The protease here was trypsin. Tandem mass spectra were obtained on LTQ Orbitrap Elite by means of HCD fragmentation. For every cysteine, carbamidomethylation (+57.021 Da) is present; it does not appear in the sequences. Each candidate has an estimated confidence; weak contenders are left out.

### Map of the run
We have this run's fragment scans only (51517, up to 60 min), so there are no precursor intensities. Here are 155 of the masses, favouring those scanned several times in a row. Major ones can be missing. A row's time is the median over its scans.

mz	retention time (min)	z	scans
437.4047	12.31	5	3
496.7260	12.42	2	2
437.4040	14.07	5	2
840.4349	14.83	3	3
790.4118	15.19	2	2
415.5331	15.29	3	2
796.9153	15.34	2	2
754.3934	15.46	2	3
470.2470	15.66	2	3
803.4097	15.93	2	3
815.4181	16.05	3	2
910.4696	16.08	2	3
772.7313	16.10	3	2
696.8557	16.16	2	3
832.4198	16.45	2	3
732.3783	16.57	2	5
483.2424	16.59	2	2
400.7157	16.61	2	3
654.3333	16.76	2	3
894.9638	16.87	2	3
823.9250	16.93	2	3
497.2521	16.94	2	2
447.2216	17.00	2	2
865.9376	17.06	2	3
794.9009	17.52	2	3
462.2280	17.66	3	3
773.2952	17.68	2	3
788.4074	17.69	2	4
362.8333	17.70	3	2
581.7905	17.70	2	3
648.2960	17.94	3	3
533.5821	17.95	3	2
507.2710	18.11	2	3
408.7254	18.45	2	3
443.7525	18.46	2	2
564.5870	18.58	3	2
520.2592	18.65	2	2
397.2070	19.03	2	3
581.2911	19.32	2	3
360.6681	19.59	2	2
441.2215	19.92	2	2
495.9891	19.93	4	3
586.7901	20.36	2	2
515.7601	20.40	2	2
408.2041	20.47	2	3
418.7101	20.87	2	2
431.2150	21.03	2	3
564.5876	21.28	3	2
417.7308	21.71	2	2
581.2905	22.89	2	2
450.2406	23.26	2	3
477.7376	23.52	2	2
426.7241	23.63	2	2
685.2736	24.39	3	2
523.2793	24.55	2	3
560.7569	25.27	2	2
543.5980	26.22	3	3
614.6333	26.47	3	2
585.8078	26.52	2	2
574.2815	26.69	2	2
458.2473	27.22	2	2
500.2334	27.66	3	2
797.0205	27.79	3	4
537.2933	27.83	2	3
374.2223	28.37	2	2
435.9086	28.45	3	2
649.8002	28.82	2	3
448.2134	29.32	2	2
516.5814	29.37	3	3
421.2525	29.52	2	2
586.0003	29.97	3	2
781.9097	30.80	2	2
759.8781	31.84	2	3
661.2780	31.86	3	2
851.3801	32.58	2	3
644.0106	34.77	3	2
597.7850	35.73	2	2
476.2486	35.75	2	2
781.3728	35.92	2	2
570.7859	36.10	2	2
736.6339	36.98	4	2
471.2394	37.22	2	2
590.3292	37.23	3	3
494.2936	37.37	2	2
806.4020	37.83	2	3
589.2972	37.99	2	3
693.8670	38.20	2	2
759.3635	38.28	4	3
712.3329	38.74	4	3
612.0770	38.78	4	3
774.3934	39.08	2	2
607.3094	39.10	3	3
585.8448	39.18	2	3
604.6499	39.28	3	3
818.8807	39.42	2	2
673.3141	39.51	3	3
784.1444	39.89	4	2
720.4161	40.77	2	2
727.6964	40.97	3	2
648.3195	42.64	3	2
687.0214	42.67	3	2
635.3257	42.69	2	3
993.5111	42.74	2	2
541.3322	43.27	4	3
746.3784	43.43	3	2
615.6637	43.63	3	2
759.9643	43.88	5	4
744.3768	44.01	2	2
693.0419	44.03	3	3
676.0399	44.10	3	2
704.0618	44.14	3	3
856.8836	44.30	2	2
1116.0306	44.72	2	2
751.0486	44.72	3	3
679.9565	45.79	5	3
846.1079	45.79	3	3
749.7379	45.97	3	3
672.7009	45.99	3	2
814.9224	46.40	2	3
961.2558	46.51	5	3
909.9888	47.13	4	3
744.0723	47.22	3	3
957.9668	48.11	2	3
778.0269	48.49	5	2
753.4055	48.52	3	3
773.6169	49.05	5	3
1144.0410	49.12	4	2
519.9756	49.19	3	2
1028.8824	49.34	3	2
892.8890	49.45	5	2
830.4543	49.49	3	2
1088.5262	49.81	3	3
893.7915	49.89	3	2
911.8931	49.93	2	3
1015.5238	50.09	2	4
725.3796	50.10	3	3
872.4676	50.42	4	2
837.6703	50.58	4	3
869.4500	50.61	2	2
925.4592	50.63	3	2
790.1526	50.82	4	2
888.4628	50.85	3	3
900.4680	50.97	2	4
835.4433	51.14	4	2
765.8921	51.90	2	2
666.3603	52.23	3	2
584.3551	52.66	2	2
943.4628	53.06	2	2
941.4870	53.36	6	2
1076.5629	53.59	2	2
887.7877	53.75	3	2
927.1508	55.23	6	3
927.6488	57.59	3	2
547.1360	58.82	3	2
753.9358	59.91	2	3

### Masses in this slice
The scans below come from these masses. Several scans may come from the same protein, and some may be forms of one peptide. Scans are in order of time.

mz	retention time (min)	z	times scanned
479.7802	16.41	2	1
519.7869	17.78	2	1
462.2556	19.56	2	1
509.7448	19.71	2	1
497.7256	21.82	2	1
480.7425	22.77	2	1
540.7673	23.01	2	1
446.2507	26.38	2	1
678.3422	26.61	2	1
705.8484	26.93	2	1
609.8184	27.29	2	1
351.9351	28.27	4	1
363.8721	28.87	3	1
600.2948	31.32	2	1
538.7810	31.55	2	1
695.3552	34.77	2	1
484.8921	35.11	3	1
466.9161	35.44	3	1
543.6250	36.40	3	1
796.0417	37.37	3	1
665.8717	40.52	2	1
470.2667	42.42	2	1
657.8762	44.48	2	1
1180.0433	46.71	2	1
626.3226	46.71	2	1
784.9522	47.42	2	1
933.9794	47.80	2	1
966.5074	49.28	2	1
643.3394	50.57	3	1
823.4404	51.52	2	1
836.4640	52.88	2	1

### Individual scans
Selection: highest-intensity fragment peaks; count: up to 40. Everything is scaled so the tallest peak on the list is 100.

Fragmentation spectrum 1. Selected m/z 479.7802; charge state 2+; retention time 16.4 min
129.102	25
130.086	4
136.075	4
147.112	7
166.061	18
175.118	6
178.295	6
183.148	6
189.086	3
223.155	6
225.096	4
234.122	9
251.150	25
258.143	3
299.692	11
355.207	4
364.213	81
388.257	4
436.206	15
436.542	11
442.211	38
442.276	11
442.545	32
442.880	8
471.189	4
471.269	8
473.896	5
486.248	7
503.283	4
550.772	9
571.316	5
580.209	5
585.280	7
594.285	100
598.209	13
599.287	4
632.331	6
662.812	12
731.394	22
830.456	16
Best candidate: KVVEDIQK
Match probability: 0.99
Alternatives: none
Annotation:
y1-H2O: 129.102
y6: 731.394
y7: 830.456
precursor-NH3^2+: 471.269
y4-NH3: 486.248
y1: 147.112
y5: 632.331
b5: 571.316
y3: 388.257
y4: 503.283
y1-NH3: 130.086
y2-NH3: 258.143

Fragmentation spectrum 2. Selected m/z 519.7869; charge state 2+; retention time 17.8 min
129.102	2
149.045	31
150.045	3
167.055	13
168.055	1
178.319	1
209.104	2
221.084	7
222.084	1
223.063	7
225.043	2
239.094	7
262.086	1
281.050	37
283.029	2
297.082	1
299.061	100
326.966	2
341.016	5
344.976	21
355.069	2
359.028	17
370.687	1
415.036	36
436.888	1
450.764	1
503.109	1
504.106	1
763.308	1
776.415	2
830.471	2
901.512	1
Best candidate: HANLTLQNK
Match probability: 0.90
Alternatives: none
Annotation:
y1-H2O: 129.102
b2: 209.104
y7: 830.471
y8: 901.512

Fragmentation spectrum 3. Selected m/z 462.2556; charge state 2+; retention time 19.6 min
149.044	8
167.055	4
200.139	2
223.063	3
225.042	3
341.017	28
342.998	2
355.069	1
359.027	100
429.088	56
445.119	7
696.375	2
Best candidate: NLPSHLSR
Match probability: 0.60
Alternatives: none
Annotation:
y6: 696.375
a2: 200.139

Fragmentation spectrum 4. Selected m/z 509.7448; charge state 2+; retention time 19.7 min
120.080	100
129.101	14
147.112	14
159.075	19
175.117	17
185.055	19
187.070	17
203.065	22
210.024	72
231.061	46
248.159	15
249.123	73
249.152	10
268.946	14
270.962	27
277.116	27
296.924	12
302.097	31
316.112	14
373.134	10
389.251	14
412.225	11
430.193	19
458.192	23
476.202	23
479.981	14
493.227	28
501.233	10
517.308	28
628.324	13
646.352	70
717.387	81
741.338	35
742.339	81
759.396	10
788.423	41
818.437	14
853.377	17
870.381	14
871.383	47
Best candidate: DDAAEQTIR
Match probability: 0.99
Alternatives: none
Annotation:
y6: 717.387
y5: 646.352
b2: 231.061
y7: 788.423
b3: 302.097
y4: 517.308
a2: 203.065
int AEQT: 430.193
y1: 175.117
y3: 389.251
precursor-NH3^2+: 501.233
b4: 373.134

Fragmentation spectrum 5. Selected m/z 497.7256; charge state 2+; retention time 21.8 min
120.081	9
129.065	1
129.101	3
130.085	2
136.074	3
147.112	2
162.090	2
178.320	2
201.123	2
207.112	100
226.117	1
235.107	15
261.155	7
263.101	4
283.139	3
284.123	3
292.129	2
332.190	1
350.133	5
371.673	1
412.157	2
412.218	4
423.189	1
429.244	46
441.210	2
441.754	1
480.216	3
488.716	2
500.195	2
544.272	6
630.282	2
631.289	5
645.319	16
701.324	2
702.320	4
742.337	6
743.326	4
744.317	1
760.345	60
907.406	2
Best candidate: SFDTDPANK
Match probability: 0.99
Alternatives: none
Annotation:
a2: 207.112
y7: 760.345
y4: 429.244
y6: 645.319
b2: 235.107
imm. F: 120.081
y2: 261.155
y7-H2O: 742.337
y5: 544.272
b3: 350.133
y4-NH3: 412.218
y7-NH3: 743.326
int FD: 263.101
int PAN: 283.139
y1-H2O: 129.101
int DPA: 284.123
y8: 907.406
y1: 147.112
precursor-H2O^2+: 488.716
y1-NH3: 130.085
y3: 332.190
y7-H2O^2+: 371.673

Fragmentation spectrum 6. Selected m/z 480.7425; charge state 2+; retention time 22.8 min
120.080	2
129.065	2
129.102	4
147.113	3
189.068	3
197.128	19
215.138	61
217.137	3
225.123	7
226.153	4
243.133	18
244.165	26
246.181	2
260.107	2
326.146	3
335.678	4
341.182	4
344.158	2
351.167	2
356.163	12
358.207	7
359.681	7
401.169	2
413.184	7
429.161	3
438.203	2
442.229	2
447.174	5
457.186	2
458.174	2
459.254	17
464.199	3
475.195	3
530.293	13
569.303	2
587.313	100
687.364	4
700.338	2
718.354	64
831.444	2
Best candidate: ELMGATNPK
Match probability: 0.99
Alternatives: none
Annotation:
y6: 587.313
y7: 718.354
a2: 215.138
y2: 244.165
b2: 243.133
y4: 459.254
y5: 530.293
b3-H2O: 356.163
b2-H2O: 225.123
y3: 358.207
y7^2+: 359.681
b4-H2O: 413.184
y3-NH3: 341.182
y1-H2O: 129.102
y2-H2O: 226.153
y1: 147.113
int MG: 189.068
y8: 831.444
y6-H2O: 569.303
y7-H2O: 700.338
int GA: 129.065
y4-NH3: 442.229
int MGA: 260.107
int GATN: 344.158
y7-NH3^2+: 351.167

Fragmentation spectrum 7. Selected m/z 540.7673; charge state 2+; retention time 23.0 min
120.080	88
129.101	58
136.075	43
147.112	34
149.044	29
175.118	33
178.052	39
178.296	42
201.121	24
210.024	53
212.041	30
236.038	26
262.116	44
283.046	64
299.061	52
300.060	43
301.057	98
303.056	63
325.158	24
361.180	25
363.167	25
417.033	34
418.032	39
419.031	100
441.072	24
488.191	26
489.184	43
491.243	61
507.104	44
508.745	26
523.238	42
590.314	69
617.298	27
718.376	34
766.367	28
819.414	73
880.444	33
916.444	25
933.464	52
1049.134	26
Best candidate: FNTQVGTADK
Match probability: 0.99
Alternatives: none
Annotation:
imm. F: 120.080
b8: 819.414
y6: 590.314
y5: 491.243
y1-H2O: 129.101
y9: 933.464
b2: 262.116
y1: 147.112
y7: 718.376
y9-NH3: 916.444
b3: 363.167

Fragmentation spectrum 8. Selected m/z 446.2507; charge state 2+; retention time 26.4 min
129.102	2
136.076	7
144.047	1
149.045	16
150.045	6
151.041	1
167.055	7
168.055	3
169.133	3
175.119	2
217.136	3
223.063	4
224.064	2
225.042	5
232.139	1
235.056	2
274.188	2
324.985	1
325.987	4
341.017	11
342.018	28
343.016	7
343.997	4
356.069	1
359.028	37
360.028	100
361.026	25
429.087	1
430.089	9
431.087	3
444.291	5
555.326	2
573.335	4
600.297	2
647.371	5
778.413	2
Best candidate: LMAGTGLTK
Match probability: 0.90
Alternatives: none
Annotation:
y7: 647.371
a2: 217.136
y8: 778.413
y1-H2O: 129.102

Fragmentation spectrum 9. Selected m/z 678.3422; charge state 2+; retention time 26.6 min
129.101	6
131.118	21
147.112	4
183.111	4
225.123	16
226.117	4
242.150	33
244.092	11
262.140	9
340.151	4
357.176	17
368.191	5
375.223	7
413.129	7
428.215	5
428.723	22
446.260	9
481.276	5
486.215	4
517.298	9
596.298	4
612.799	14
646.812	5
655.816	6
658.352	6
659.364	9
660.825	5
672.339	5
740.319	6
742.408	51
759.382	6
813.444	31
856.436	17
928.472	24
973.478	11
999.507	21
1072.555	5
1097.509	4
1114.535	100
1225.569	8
Best candidate: LQDADAPQAAIDK
Match probability: 0.99
Alternatives: none
Annotation:
y11: 1114.535
y7: 742.408
b2: 242.150
y8: 813.444
y9: 928.472
y10: 999.507
b3: 357.176
b2-NH3: 225.123
y12-H2O^2+: 612.799
int QD: 244.092
y4: 446.260
y2: 262.140
y5: 517.298
y12-NH3: 1225.569
y3: 375.223
y1-H2O: 129.101
int APQA: 368.191
b4: 428.215
int PQAAI: 481.276
y1: 147.112
int PQ: 226.117
b3-NH3: 340.151
y11-NH3: 1097.509

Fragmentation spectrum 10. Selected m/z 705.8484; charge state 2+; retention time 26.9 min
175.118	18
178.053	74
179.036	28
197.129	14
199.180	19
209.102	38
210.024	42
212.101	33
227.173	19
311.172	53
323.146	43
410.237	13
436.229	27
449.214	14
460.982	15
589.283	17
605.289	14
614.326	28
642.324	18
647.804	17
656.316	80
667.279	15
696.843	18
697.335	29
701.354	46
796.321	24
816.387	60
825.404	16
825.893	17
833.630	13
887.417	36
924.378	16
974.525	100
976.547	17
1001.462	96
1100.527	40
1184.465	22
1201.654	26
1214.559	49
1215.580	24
Best candidate: VPNVNADSPVNER
Match probability: 0.99
Alternatives: none
Annotation:
y9: 1001.462
y12^2+: 656.316
y7: 816.387
b3: 311.172
y11: 1214.559
y6: 701.354
y10: 1100.527
y8: 887.417
int PN: 212.101
precursor-NH3^2+: 697.335
y5: 614.326
y1: 175.118
precursor-H2O^2+: 696.843
y12-NH3^2+: 647.804
b2: 197.129
b4: 410.237

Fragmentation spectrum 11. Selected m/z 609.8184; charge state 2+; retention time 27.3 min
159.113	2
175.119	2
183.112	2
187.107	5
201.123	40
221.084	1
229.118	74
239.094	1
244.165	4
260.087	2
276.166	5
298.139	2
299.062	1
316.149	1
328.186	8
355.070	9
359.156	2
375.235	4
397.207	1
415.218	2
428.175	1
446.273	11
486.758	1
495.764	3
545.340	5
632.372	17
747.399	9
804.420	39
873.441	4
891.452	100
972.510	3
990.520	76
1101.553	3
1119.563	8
Best candidate: VEVSGDSVAVTR
Match probability: 0.99
Alternatives: none
Annotation:
y9: 891.452
y10: 990.520
b2: 229.118
a2: 201.123
y8: 804.420
y6: 632.372
y4: 446.273
y7: 747.399
b3: 328.186
y11: 1119.563
y5: 545.340
y2: 276.166
int VS: 187.107
y9-H2O: 873.441
y3: 375.235
y11-H2O: 1101.553
y10^2+: 495.764
y10-H2O: 972.510
int VS-CO: 159.113
b4: 415.218
y1: 175.119
int VSGD: 359.156
int EVS-H2O: 298.139
int SGD: 260.087
b4-H2O: 397.207
y10-H2O^2+: 486.758
int EVS: 316.149

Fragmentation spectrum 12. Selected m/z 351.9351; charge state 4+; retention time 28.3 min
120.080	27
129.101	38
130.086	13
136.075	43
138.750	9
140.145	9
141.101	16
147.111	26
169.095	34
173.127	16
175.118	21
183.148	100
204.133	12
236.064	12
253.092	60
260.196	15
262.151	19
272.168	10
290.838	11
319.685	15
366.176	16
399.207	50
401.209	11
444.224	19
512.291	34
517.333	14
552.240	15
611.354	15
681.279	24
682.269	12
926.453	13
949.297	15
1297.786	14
Best candidate: LDHLGEEVLHSR
Match probability: 0.98
Alternatives: none
Annotation:
y3: 399.207
y4: 512.291
y1: 175.118
y2: 262.151
b3: 366.176
y5: 611.354
y8: 926.453

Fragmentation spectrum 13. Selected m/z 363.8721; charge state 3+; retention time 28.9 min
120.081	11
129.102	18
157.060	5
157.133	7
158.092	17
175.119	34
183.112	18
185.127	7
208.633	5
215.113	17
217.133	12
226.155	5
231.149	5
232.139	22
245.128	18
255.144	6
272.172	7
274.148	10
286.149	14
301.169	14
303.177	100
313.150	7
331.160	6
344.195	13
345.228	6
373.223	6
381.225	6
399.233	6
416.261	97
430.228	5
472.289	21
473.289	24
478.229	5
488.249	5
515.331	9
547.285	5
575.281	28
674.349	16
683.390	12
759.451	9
Best candidate: SDKPFVLAGR
Match probability: 0.99
Alternatives: none
Annotation:
y3: 303.177
y4: 416.261
y1: 175.119
b5: 575.281
y2: 232.139
int KPFV: 472.289
int PF: 245.128
y1-NH3: 158.092
y2-NH3: 215.113
b6: 674.349
y3-NH3: 286.149
int PFV: 344.195
int PF-CO: 217.133
imm. F: 120.081
y7: 759.451
y5: 515.331
int LA-CO: 157.133
b3-H2O: 313.150
int LA: 185.127
b3: 331.160
int KPF: 373.223
y4-NH3: 399.233
a5: 547.285
int KP: 226.155
y4^2+: 208.633
int DKPF: 488.249

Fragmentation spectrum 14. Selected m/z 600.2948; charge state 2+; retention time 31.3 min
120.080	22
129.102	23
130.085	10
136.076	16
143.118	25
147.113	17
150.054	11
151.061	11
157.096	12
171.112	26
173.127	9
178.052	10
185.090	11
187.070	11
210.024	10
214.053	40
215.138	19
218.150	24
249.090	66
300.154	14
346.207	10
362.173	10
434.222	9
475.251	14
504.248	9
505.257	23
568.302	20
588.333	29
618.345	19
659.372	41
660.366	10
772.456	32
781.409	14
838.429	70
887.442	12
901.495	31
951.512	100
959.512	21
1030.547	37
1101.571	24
Best candidate: TM[Oxidation]LGYIATDAK
Match probability: 0.90
Alternatives: none
Annotation:
y9: 951.512
y8: 838.429
b2: 249.090
int LG: 171.112
int LG-CO: 143.118
y2: 218.150
y5: 505.257
y1-H2O: 129.102
precursor-CH4SO^2+: 568.302
y6: 618.345
y1: 147.113
imm. Y: 136.076
y7: 781.409
b2-CH4SO: 185.090
int DA: 187.070
b3: 362.173
y1-NH3: 130.085
y4: 434.222

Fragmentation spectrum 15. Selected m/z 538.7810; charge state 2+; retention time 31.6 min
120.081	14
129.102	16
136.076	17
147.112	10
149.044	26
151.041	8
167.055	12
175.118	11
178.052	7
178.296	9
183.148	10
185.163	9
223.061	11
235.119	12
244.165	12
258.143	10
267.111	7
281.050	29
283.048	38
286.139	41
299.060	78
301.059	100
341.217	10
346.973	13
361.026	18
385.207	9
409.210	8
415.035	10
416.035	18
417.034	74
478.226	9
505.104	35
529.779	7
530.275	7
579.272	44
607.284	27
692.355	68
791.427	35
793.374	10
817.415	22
Best candidate: DGLVITSTDR
Match probability: 0.99
Alternatives: none
Annotation:
y6: 692.355
y5: 579.272
b3: 286.139
y7: 791.427
y1: 175.118
a3: 258.143
b4: 385.207
y4: 478.226
precursor-H2O^2+: 529.779

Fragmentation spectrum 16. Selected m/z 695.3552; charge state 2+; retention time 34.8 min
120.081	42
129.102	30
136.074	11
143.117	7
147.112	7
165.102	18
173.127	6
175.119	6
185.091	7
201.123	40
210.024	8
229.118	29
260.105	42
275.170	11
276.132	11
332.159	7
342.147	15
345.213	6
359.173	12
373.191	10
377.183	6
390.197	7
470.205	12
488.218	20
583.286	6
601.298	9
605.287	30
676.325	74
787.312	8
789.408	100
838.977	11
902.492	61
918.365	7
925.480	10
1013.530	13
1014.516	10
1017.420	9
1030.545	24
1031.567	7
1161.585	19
Best candidate: EVMQIIASQDGAK
Match probability: 0.99
Alternatives: none
Annotation:
y8: 789.408
y7: 676.325
y9: 902.492
int MQ: 260.105
a2: 201.123
y6: 605.287
y1-H2O: 129.102
b2: 229.118
y10: 1030.545
b4: 488.218
y11: 1161.585
b3-H2O: 342.147
y10-NH3: 1013.530
int VMQ: 359.173
b4-H2O: 470.205
y3: 275.170
int MQI: 373.191
b5: 601.298
y4: 390.197
a3: 332.159
y1: 147.112
b5-H2O: 583.286

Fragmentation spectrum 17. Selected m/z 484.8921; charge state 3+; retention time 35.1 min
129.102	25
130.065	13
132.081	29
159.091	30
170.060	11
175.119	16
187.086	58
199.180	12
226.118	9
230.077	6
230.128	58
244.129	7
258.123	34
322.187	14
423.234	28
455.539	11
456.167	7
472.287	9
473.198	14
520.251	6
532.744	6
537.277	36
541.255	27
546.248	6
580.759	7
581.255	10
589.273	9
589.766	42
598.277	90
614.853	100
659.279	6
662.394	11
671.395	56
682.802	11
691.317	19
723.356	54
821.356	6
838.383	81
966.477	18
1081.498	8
Best candidate: AWNDKDWNTFR
Match probability: 0.99
Alternatives: none
Annotation:
y9^2+: 598.277
y6: 838.383
a2: 230.128
y5: 723.356
y9-NH3^2+: 589.766
y4: 537.277
b2: 258.123
imm. W: 159.091
y3: 423.234
y8^2+: 541.255
y10^2+: 691.317
y7: 966.477
y1: 175.119
y2: 322.187
int NDKD: 473.198
y10-NH3^2+: 682.802
y9-H2O^2+: 589.273
y8: 1081.498
int DK: 244.129
int ND: 230.077
y4-NH3: 520.251
y6-NH3: 821.356
y8-NH3^2+: 532.744

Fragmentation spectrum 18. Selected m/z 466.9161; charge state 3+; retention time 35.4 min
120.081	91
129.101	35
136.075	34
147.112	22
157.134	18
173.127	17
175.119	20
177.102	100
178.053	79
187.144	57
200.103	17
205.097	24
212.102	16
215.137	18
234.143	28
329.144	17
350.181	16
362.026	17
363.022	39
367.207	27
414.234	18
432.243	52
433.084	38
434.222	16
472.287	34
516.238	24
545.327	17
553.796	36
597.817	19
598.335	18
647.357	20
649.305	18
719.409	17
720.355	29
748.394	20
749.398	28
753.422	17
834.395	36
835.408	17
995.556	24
Best candidate: GFAQEIAHIPTSK
Match probability: 0.98
Alternatives: none
Annotation:
a2: 177.102
imm. F: 120.081
y4: 432.243
y10-NH3^2+: 553.796
y1-H2O: 129.101
y2: 234.143
y9: 995.556
b2: 205.097
y1: 147.112
y4-H2O: 414.234
y7: 753.422
int AQE: 329.144
y5: 545.327

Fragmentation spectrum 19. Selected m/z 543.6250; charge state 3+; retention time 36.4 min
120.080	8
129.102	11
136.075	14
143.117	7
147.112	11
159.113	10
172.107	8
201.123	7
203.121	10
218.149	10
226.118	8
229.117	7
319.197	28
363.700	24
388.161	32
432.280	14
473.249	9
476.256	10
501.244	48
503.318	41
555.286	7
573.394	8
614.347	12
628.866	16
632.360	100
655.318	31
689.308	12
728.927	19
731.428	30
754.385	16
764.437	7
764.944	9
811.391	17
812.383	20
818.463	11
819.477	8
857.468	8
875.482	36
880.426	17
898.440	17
Best candidate: YSHIPGVGSVEAITAK
Match probability: 0.99
Alternatives: none
Annotation:
y6: 632.360
b4: 501.244
y5: 503.318
y9: 875.482
b3: 388.161
b6: 655.318
y7: 731.428
y3: 319.197
b9: 898.440
b9-H2O: 880.426
b7: 754.385
imm. Y: 136.075
y4: 432.280
y6-H2O: 614.347
y1-H2O: 129.102
y8: 818.463
y1: 147.112
y2: 218.149
a4: 473.249
y9-H2O: 857.468
y2-NH3: 201.123
int VE: 229.117

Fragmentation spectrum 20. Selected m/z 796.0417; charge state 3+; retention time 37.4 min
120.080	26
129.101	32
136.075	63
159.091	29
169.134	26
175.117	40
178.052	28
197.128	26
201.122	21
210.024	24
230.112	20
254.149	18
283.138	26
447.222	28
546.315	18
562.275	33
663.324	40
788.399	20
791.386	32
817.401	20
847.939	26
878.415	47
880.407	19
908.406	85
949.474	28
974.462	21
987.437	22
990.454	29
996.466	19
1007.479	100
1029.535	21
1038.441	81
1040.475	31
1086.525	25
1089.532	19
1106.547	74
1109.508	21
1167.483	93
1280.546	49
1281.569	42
Best candidate: EHLNEGDIVVIECSQTCNIR
Match probability: 0.99
Alternatives: none
Annotation:
b9: 1007.479
y9: 1167.483
b8: 908.406
y8: 1038.441
b10: 1106.547
y7: 878.415
y1: 175.117
y5: 663.324
y4: 562.275
y6: 791.386
b9-NH3: 990.454
int QT: 230.112
b10-NH3: 1089.532

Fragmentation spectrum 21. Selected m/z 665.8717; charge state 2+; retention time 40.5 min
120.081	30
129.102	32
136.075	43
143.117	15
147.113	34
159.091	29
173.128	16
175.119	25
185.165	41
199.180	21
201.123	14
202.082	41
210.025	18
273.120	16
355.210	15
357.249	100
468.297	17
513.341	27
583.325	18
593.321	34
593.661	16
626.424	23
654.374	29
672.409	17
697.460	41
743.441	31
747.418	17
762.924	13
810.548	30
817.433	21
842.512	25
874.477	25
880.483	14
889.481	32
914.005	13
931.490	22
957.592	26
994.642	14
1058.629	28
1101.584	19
Best candidate: SNATM[Oxidation]LALGVPIK
Match probability: 0.99
Alternatives: none
Annotation:
y3: 357.249
b2: 202.082
y7: 697.460
y1: 147.113
y1-H2O: 129.102
y8: 810.548
y10: 1058.629
y5: 513.341
y6: 626.424
b3: 273.120

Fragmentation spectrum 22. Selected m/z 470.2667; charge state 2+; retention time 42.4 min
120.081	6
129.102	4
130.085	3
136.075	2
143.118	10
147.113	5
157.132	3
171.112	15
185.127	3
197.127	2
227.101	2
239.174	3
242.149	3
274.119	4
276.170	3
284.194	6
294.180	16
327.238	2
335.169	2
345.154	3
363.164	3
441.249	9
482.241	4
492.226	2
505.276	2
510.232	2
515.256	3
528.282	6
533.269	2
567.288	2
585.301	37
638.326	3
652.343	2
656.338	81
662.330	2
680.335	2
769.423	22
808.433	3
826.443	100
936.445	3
Best candidate: IGIAGSFFK
Match probability: 0.99
Alternatives: none
Annotation:
y8: 826.443
y6: 656.338
y5: 585.301
y7: 769.423
y2: 294.180
b2: 171.112
a2: 143.118
y3: 441.249
imm. F: 120.081
b3: 284.194
y4: 528.282
y1: 147.113
y1-H2O: 129.102
int IA-CO: 157.132
int GIA: 242.149
int IA: 185.127
y8-H2O: 808.433
y1-NH3: 130.085
y2-H2O: 276.170
int AGSF: 363.164
y6-H2O: 638.326
y5-H2O: 567.288

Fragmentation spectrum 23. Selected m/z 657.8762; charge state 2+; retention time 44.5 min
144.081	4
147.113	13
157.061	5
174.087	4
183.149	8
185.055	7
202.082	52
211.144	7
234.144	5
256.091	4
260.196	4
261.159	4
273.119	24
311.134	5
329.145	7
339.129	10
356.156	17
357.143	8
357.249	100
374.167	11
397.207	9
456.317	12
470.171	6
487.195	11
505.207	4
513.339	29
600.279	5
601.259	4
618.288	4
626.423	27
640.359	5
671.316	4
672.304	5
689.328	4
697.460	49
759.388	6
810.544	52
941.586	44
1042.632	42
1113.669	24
Against scan 21, this peptide measures about 15.99 Da lighter. Recurring here: that scan's b2, b3, y1, y3, y5, y6, y7 and y8. Moved by the same mass: scan 21's y10 to 1042.632.
Best candidate: SNATMLALGVPIK
Match probability: 0.99
Alternatives: none
Annotation:
y3: 357.249
y8: 810.544
b2: 202.082
y7: 697.460
y9: 941.586
y10: 1042.632
y5: 513.339
y6: 626.423
b3: 273.119
y11: 1113.669
b4-H2O: 356.156
y1: 147.113
y4: 456.317
b4: 374.167
b5-H2O: 487.195
int PI-CO: 183.149
b4-NH3: 357.143
int PI: 211.144
b2-NH3: 185.055
b6-H2O: 600.279
b7-NH3: 672.304
b7: 689.328
b6: 618.288
a2: 174.087
b3-NH3: 256.091
b7-H2O: 671.316
b5: 505.207
b6-NH3: 601.259
y2: 260.196

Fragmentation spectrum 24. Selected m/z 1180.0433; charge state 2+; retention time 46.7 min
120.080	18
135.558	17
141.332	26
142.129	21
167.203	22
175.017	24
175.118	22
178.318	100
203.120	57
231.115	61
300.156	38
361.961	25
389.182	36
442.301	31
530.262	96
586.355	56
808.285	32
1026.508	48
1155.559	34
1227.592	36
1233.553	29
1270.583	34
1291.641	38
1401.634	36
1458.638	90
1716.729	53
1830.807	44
Best candidate: MVVAEIEEGMDEYNYSGPVVK
Match probability: 0.99
Alternatives: none
Annotation:
b5: 530.262
y13: 1458.638
b2: 231.115
a2: 203.120
y6: 586.355
y15: 1716.729
y9: 1026.508
int VAE: 300.156
y12: 1401.634
y10: 1155.559
y11: 1270.583
y4: 442.301

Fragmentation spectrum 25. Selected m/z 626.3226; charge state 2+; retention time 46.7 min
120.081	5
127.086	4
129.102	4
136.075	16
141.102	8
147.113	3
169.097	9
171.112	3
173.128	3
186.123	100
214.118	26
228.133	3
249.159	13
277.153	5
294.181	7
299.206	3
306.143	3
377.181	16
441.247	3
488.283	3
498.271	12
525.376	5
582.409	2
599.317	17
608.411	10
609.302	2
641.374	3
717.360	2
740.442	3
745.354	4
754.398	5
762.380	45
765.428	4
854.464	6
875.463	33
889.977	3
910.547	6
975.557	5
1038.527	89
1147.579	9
Best candidate: NVYIYTGFFK
Match probability: 0.99
Alternatives: none
Annotation:
a2: 186.123
y8: 1038.527
y6: 762.380
y7: 875.463
b2: 214.118
y5: 599.317
b3: 377.181
imm. Y: 136.075
y4: 498.271
y2: 294.181
y2-NH3: 277.153
imm. F: 120.081
y1-H2O: 129.102
y6-NH3: 745.354
y3: 441.247
y1: 147.113
int TGF: 306.143

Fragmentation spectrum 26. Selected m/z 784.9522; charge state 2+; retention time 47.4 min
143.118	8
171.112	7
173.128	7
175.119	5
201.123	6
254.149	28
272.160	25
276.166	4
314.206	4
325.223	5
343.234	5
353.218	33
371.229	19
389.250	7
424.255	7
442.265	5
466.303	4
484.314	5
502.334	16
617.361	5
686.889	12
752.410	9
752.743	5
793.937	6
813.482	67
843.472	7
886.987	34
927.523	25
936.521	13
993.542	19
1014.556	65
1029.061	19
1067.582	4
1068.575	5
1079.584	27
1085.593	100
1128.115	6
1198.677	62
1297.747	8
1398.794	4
Best candidate: GITVIASNPVDIITR
Match probability: 0.99
Alternatives: none
Annotation:
y10: 1085.593
y7: 813.482
y9: 1014.556
y11: 1198.677
b4-H2O: 353.218
b3-H2O: 254.149
y8: 927.523
b3: 272.160
b4: 371.229
y4: 502.334
a2: 143.118
y12: 1297.747
b2: 171.112
y3: 389.250
int TV-CO: 173.128
int TV: 201.123
b5: 484.314
y1: 175.119
y5: 617.361
y10-NH3: 1068.575
a4: 343.234
y2: 276.166
y13: 1398.794
b5-H2O: 466.303
int ITV: 314.206

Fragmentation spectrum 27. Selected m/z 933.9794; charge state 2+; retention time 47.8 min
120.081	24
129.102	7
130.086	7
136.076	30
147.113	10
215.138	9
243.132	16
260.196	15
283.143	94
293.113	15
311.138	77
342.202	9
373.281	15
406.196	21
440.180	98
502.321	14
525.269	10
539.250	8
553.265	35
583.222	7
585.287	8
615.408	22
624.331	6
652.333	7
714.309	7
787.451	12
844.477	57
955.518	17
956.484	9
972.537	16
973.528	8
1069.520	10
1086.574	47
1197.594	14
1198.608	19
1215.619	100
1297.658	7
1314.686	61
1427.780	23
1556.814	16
Best candidate: FYELVENQGGDLELLK
Match probability: 0.99
Alternatives: none
Annotation:
y11: 1215.619
b3: 440.180
a2: 283.143
b2: 311.138
y12: 1314.686
y8: 844.477
y10: 1086.574
b4: 553.265
imm. Y: 136.076
imm. F: 120.081
y13: 1427.780
y5: 615.408
int YEL: 406.196
y9-NH3: 955.518
y9: 972.537
int EL: 243.132
y14: 1556.814
y3: 373.281
int YE: 293.113
y2: 260.196
y4: 502.321
y7: 787.451
y1: 147.113
a4: 525.269
int ELV: 342.202
int EL-CO: 215.138
y1-H2O: 129.102
y12-NH3: 1297.658
b5: 652.333
y1-NH3: 130.086

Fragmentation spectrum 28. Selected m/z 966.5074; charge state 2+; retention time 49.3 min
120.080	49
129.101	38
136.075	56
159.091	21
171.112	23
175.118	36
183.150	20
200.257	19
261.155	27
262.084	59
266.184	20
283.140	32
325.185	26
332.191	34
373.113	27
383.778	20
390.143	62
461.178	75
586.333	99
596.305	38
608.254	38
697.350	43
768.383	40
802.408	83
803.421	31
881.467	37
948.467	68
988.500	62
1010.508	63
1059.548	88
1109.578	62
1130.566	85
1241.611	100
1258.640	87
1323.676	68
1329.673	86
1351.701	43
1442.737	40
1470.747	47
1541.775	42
Best candidate: FSIAALAQAASVSEPTVNR
Match probability: 0.98
Alternatives: none
Annotation:
y12-NH3: 1241.611
y5: 586.333
y10: 1059.548
y12: 1258.640
y13: 1329.673
y11: 1130.566
y7: 802.408
y9: 988.500
imm. F: 120.080
y6-H2O: 697.350
y14: 1442.737
y1: 175.118

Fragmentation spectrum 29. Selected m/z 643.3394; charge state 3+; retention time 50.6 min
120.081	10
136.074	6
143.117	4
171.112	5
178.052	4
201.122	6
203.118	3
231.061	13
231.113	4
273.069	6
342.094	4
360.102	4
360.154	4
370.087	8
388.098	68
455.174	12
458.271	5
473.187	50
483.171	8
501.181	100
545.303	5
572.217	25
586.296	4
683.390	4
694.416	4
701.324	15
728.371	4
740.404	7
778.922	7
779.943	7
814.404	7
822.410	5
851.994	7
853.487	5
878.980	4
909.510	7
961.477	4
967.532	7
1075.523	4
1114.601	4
Best candidate: VRNEAIGLNFIDTYFR
Match probability: 0.90
Alternatives: none
Annotation:
y5: 701.324
b2-NH3^2+: 120.081
y6: 814.404
b9: 967.532
b7: 740.404
imm. Y: 136.074
b8: 853.487
y7: 961.477
b6: 683.390
b10: 1114.601
y4: 586.296
y8: 1075.523

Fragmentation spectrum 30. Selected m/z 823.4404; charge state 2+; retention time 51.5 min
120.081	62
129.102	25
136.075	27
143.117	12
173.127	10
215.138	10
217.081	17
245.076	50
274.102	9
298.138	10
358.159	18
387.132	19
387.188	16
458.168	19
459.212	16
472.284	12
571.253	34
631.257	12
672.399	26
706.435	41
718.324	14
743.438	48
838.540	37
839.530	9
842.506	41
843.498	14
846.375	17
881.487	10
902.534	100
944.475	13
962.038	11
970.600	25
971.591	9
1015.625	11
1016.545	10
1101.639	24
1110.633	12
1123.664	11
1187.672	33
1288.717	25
Best candidate: DELTGDIPIIM[Oxidation]LTAK
Match probability: 0.90
Alternatives: none
Annotation:
y8: 902.534
b2: 245.076
y8-CH4SO: 838.540
y11: 1187.672
y1-H2O: 129.102
y12: 1288.717
b3: 358.159
a2: 217.081
b4: 459.212
int LTGD: 387.188
b6: 631.257
y11-CH4SO: 1123.664
y9: 1015.625
int TGD: 274.102

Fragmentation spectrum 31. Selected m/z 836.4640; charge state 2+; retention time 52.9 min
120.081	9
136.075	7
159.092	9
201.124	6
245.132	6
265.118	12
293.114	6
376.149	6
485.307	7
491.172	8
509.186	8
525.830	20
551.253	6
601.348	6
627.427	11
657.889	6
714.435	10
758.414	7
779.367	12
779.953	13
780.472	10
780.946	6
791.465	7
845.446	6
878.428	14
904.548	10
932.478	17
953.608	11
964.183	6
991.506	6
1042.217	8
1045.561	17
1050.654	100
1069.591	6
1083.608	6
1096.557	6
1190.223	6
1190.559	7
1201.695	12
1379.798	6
Best candidate: EYTDLPPLLLEQIK
Match probability: 0.90
Alternatives: none
Annotation:
y9: 1050.654
y9^2+: 525.830
a2: 265.118
y8: 953.608
b4-H2O: 491.172
b4: 509.186
imm. Y: 136.075
b3-H2O: 376.149
y12: 1379.798
b2: 293.114

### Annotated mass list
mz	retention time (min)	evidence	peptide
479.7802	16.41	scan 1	KVVEDIQK
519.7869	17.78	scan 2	HANLTLQNK
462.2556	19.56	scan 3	NLPSHLSR (uncertain)
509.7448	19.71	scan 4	DDAAEQTIR
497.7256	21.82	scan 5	SFDTDPANK
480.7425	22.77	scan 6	ELMGATNPK
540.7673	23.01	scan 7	FNTQVGTADK
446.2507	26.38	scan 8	LMAGTGLTK
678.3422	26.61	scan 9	LQDADAPQAAIDK
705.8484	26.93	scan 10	VPNVNADSPVNER
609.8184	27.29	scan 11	VEVSGDSVAVTR
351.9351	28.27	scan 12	LDHLGEEVLHSR
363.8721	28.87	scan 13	SDKPFVLAGR
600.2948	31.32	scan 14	TM[Oxidation]LGYIATDAK
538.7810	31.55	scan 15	DGLVITSTDR
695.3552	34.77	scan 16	EVMQIIASQDGAK
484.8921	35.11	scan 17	AWNDKDWNTFR
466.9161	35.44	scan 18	GFAQEIAHIPTSK
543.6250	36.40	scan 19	YSHIPGVGSVEAITAK
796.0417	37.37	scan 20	EHLNEGDIVVIECSQTCNIR
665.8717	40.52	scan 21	SNATM[Oxidation]LALGVPIK
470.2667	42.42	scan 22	IGIAGSFFK
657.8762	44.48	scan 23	SNATMLALGVPIK
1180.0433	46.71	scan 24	MVVAEIEEGMDEYNYSGPVVK
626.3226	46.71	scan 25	NVYIYTGFFK
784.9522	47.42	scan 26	GITVIASNPVDIITR
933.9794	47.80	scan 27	FYELVENQGGDLELLK
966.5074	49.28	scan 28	FSIAALAQAASVSEPTVNR
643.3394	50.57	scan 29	VRNEAIGLNFIDTYFR
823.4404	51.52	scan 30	DELTGDIPIIM[Oxidation]LTAK
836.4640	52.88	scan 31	EYTDLPPLLLEQIK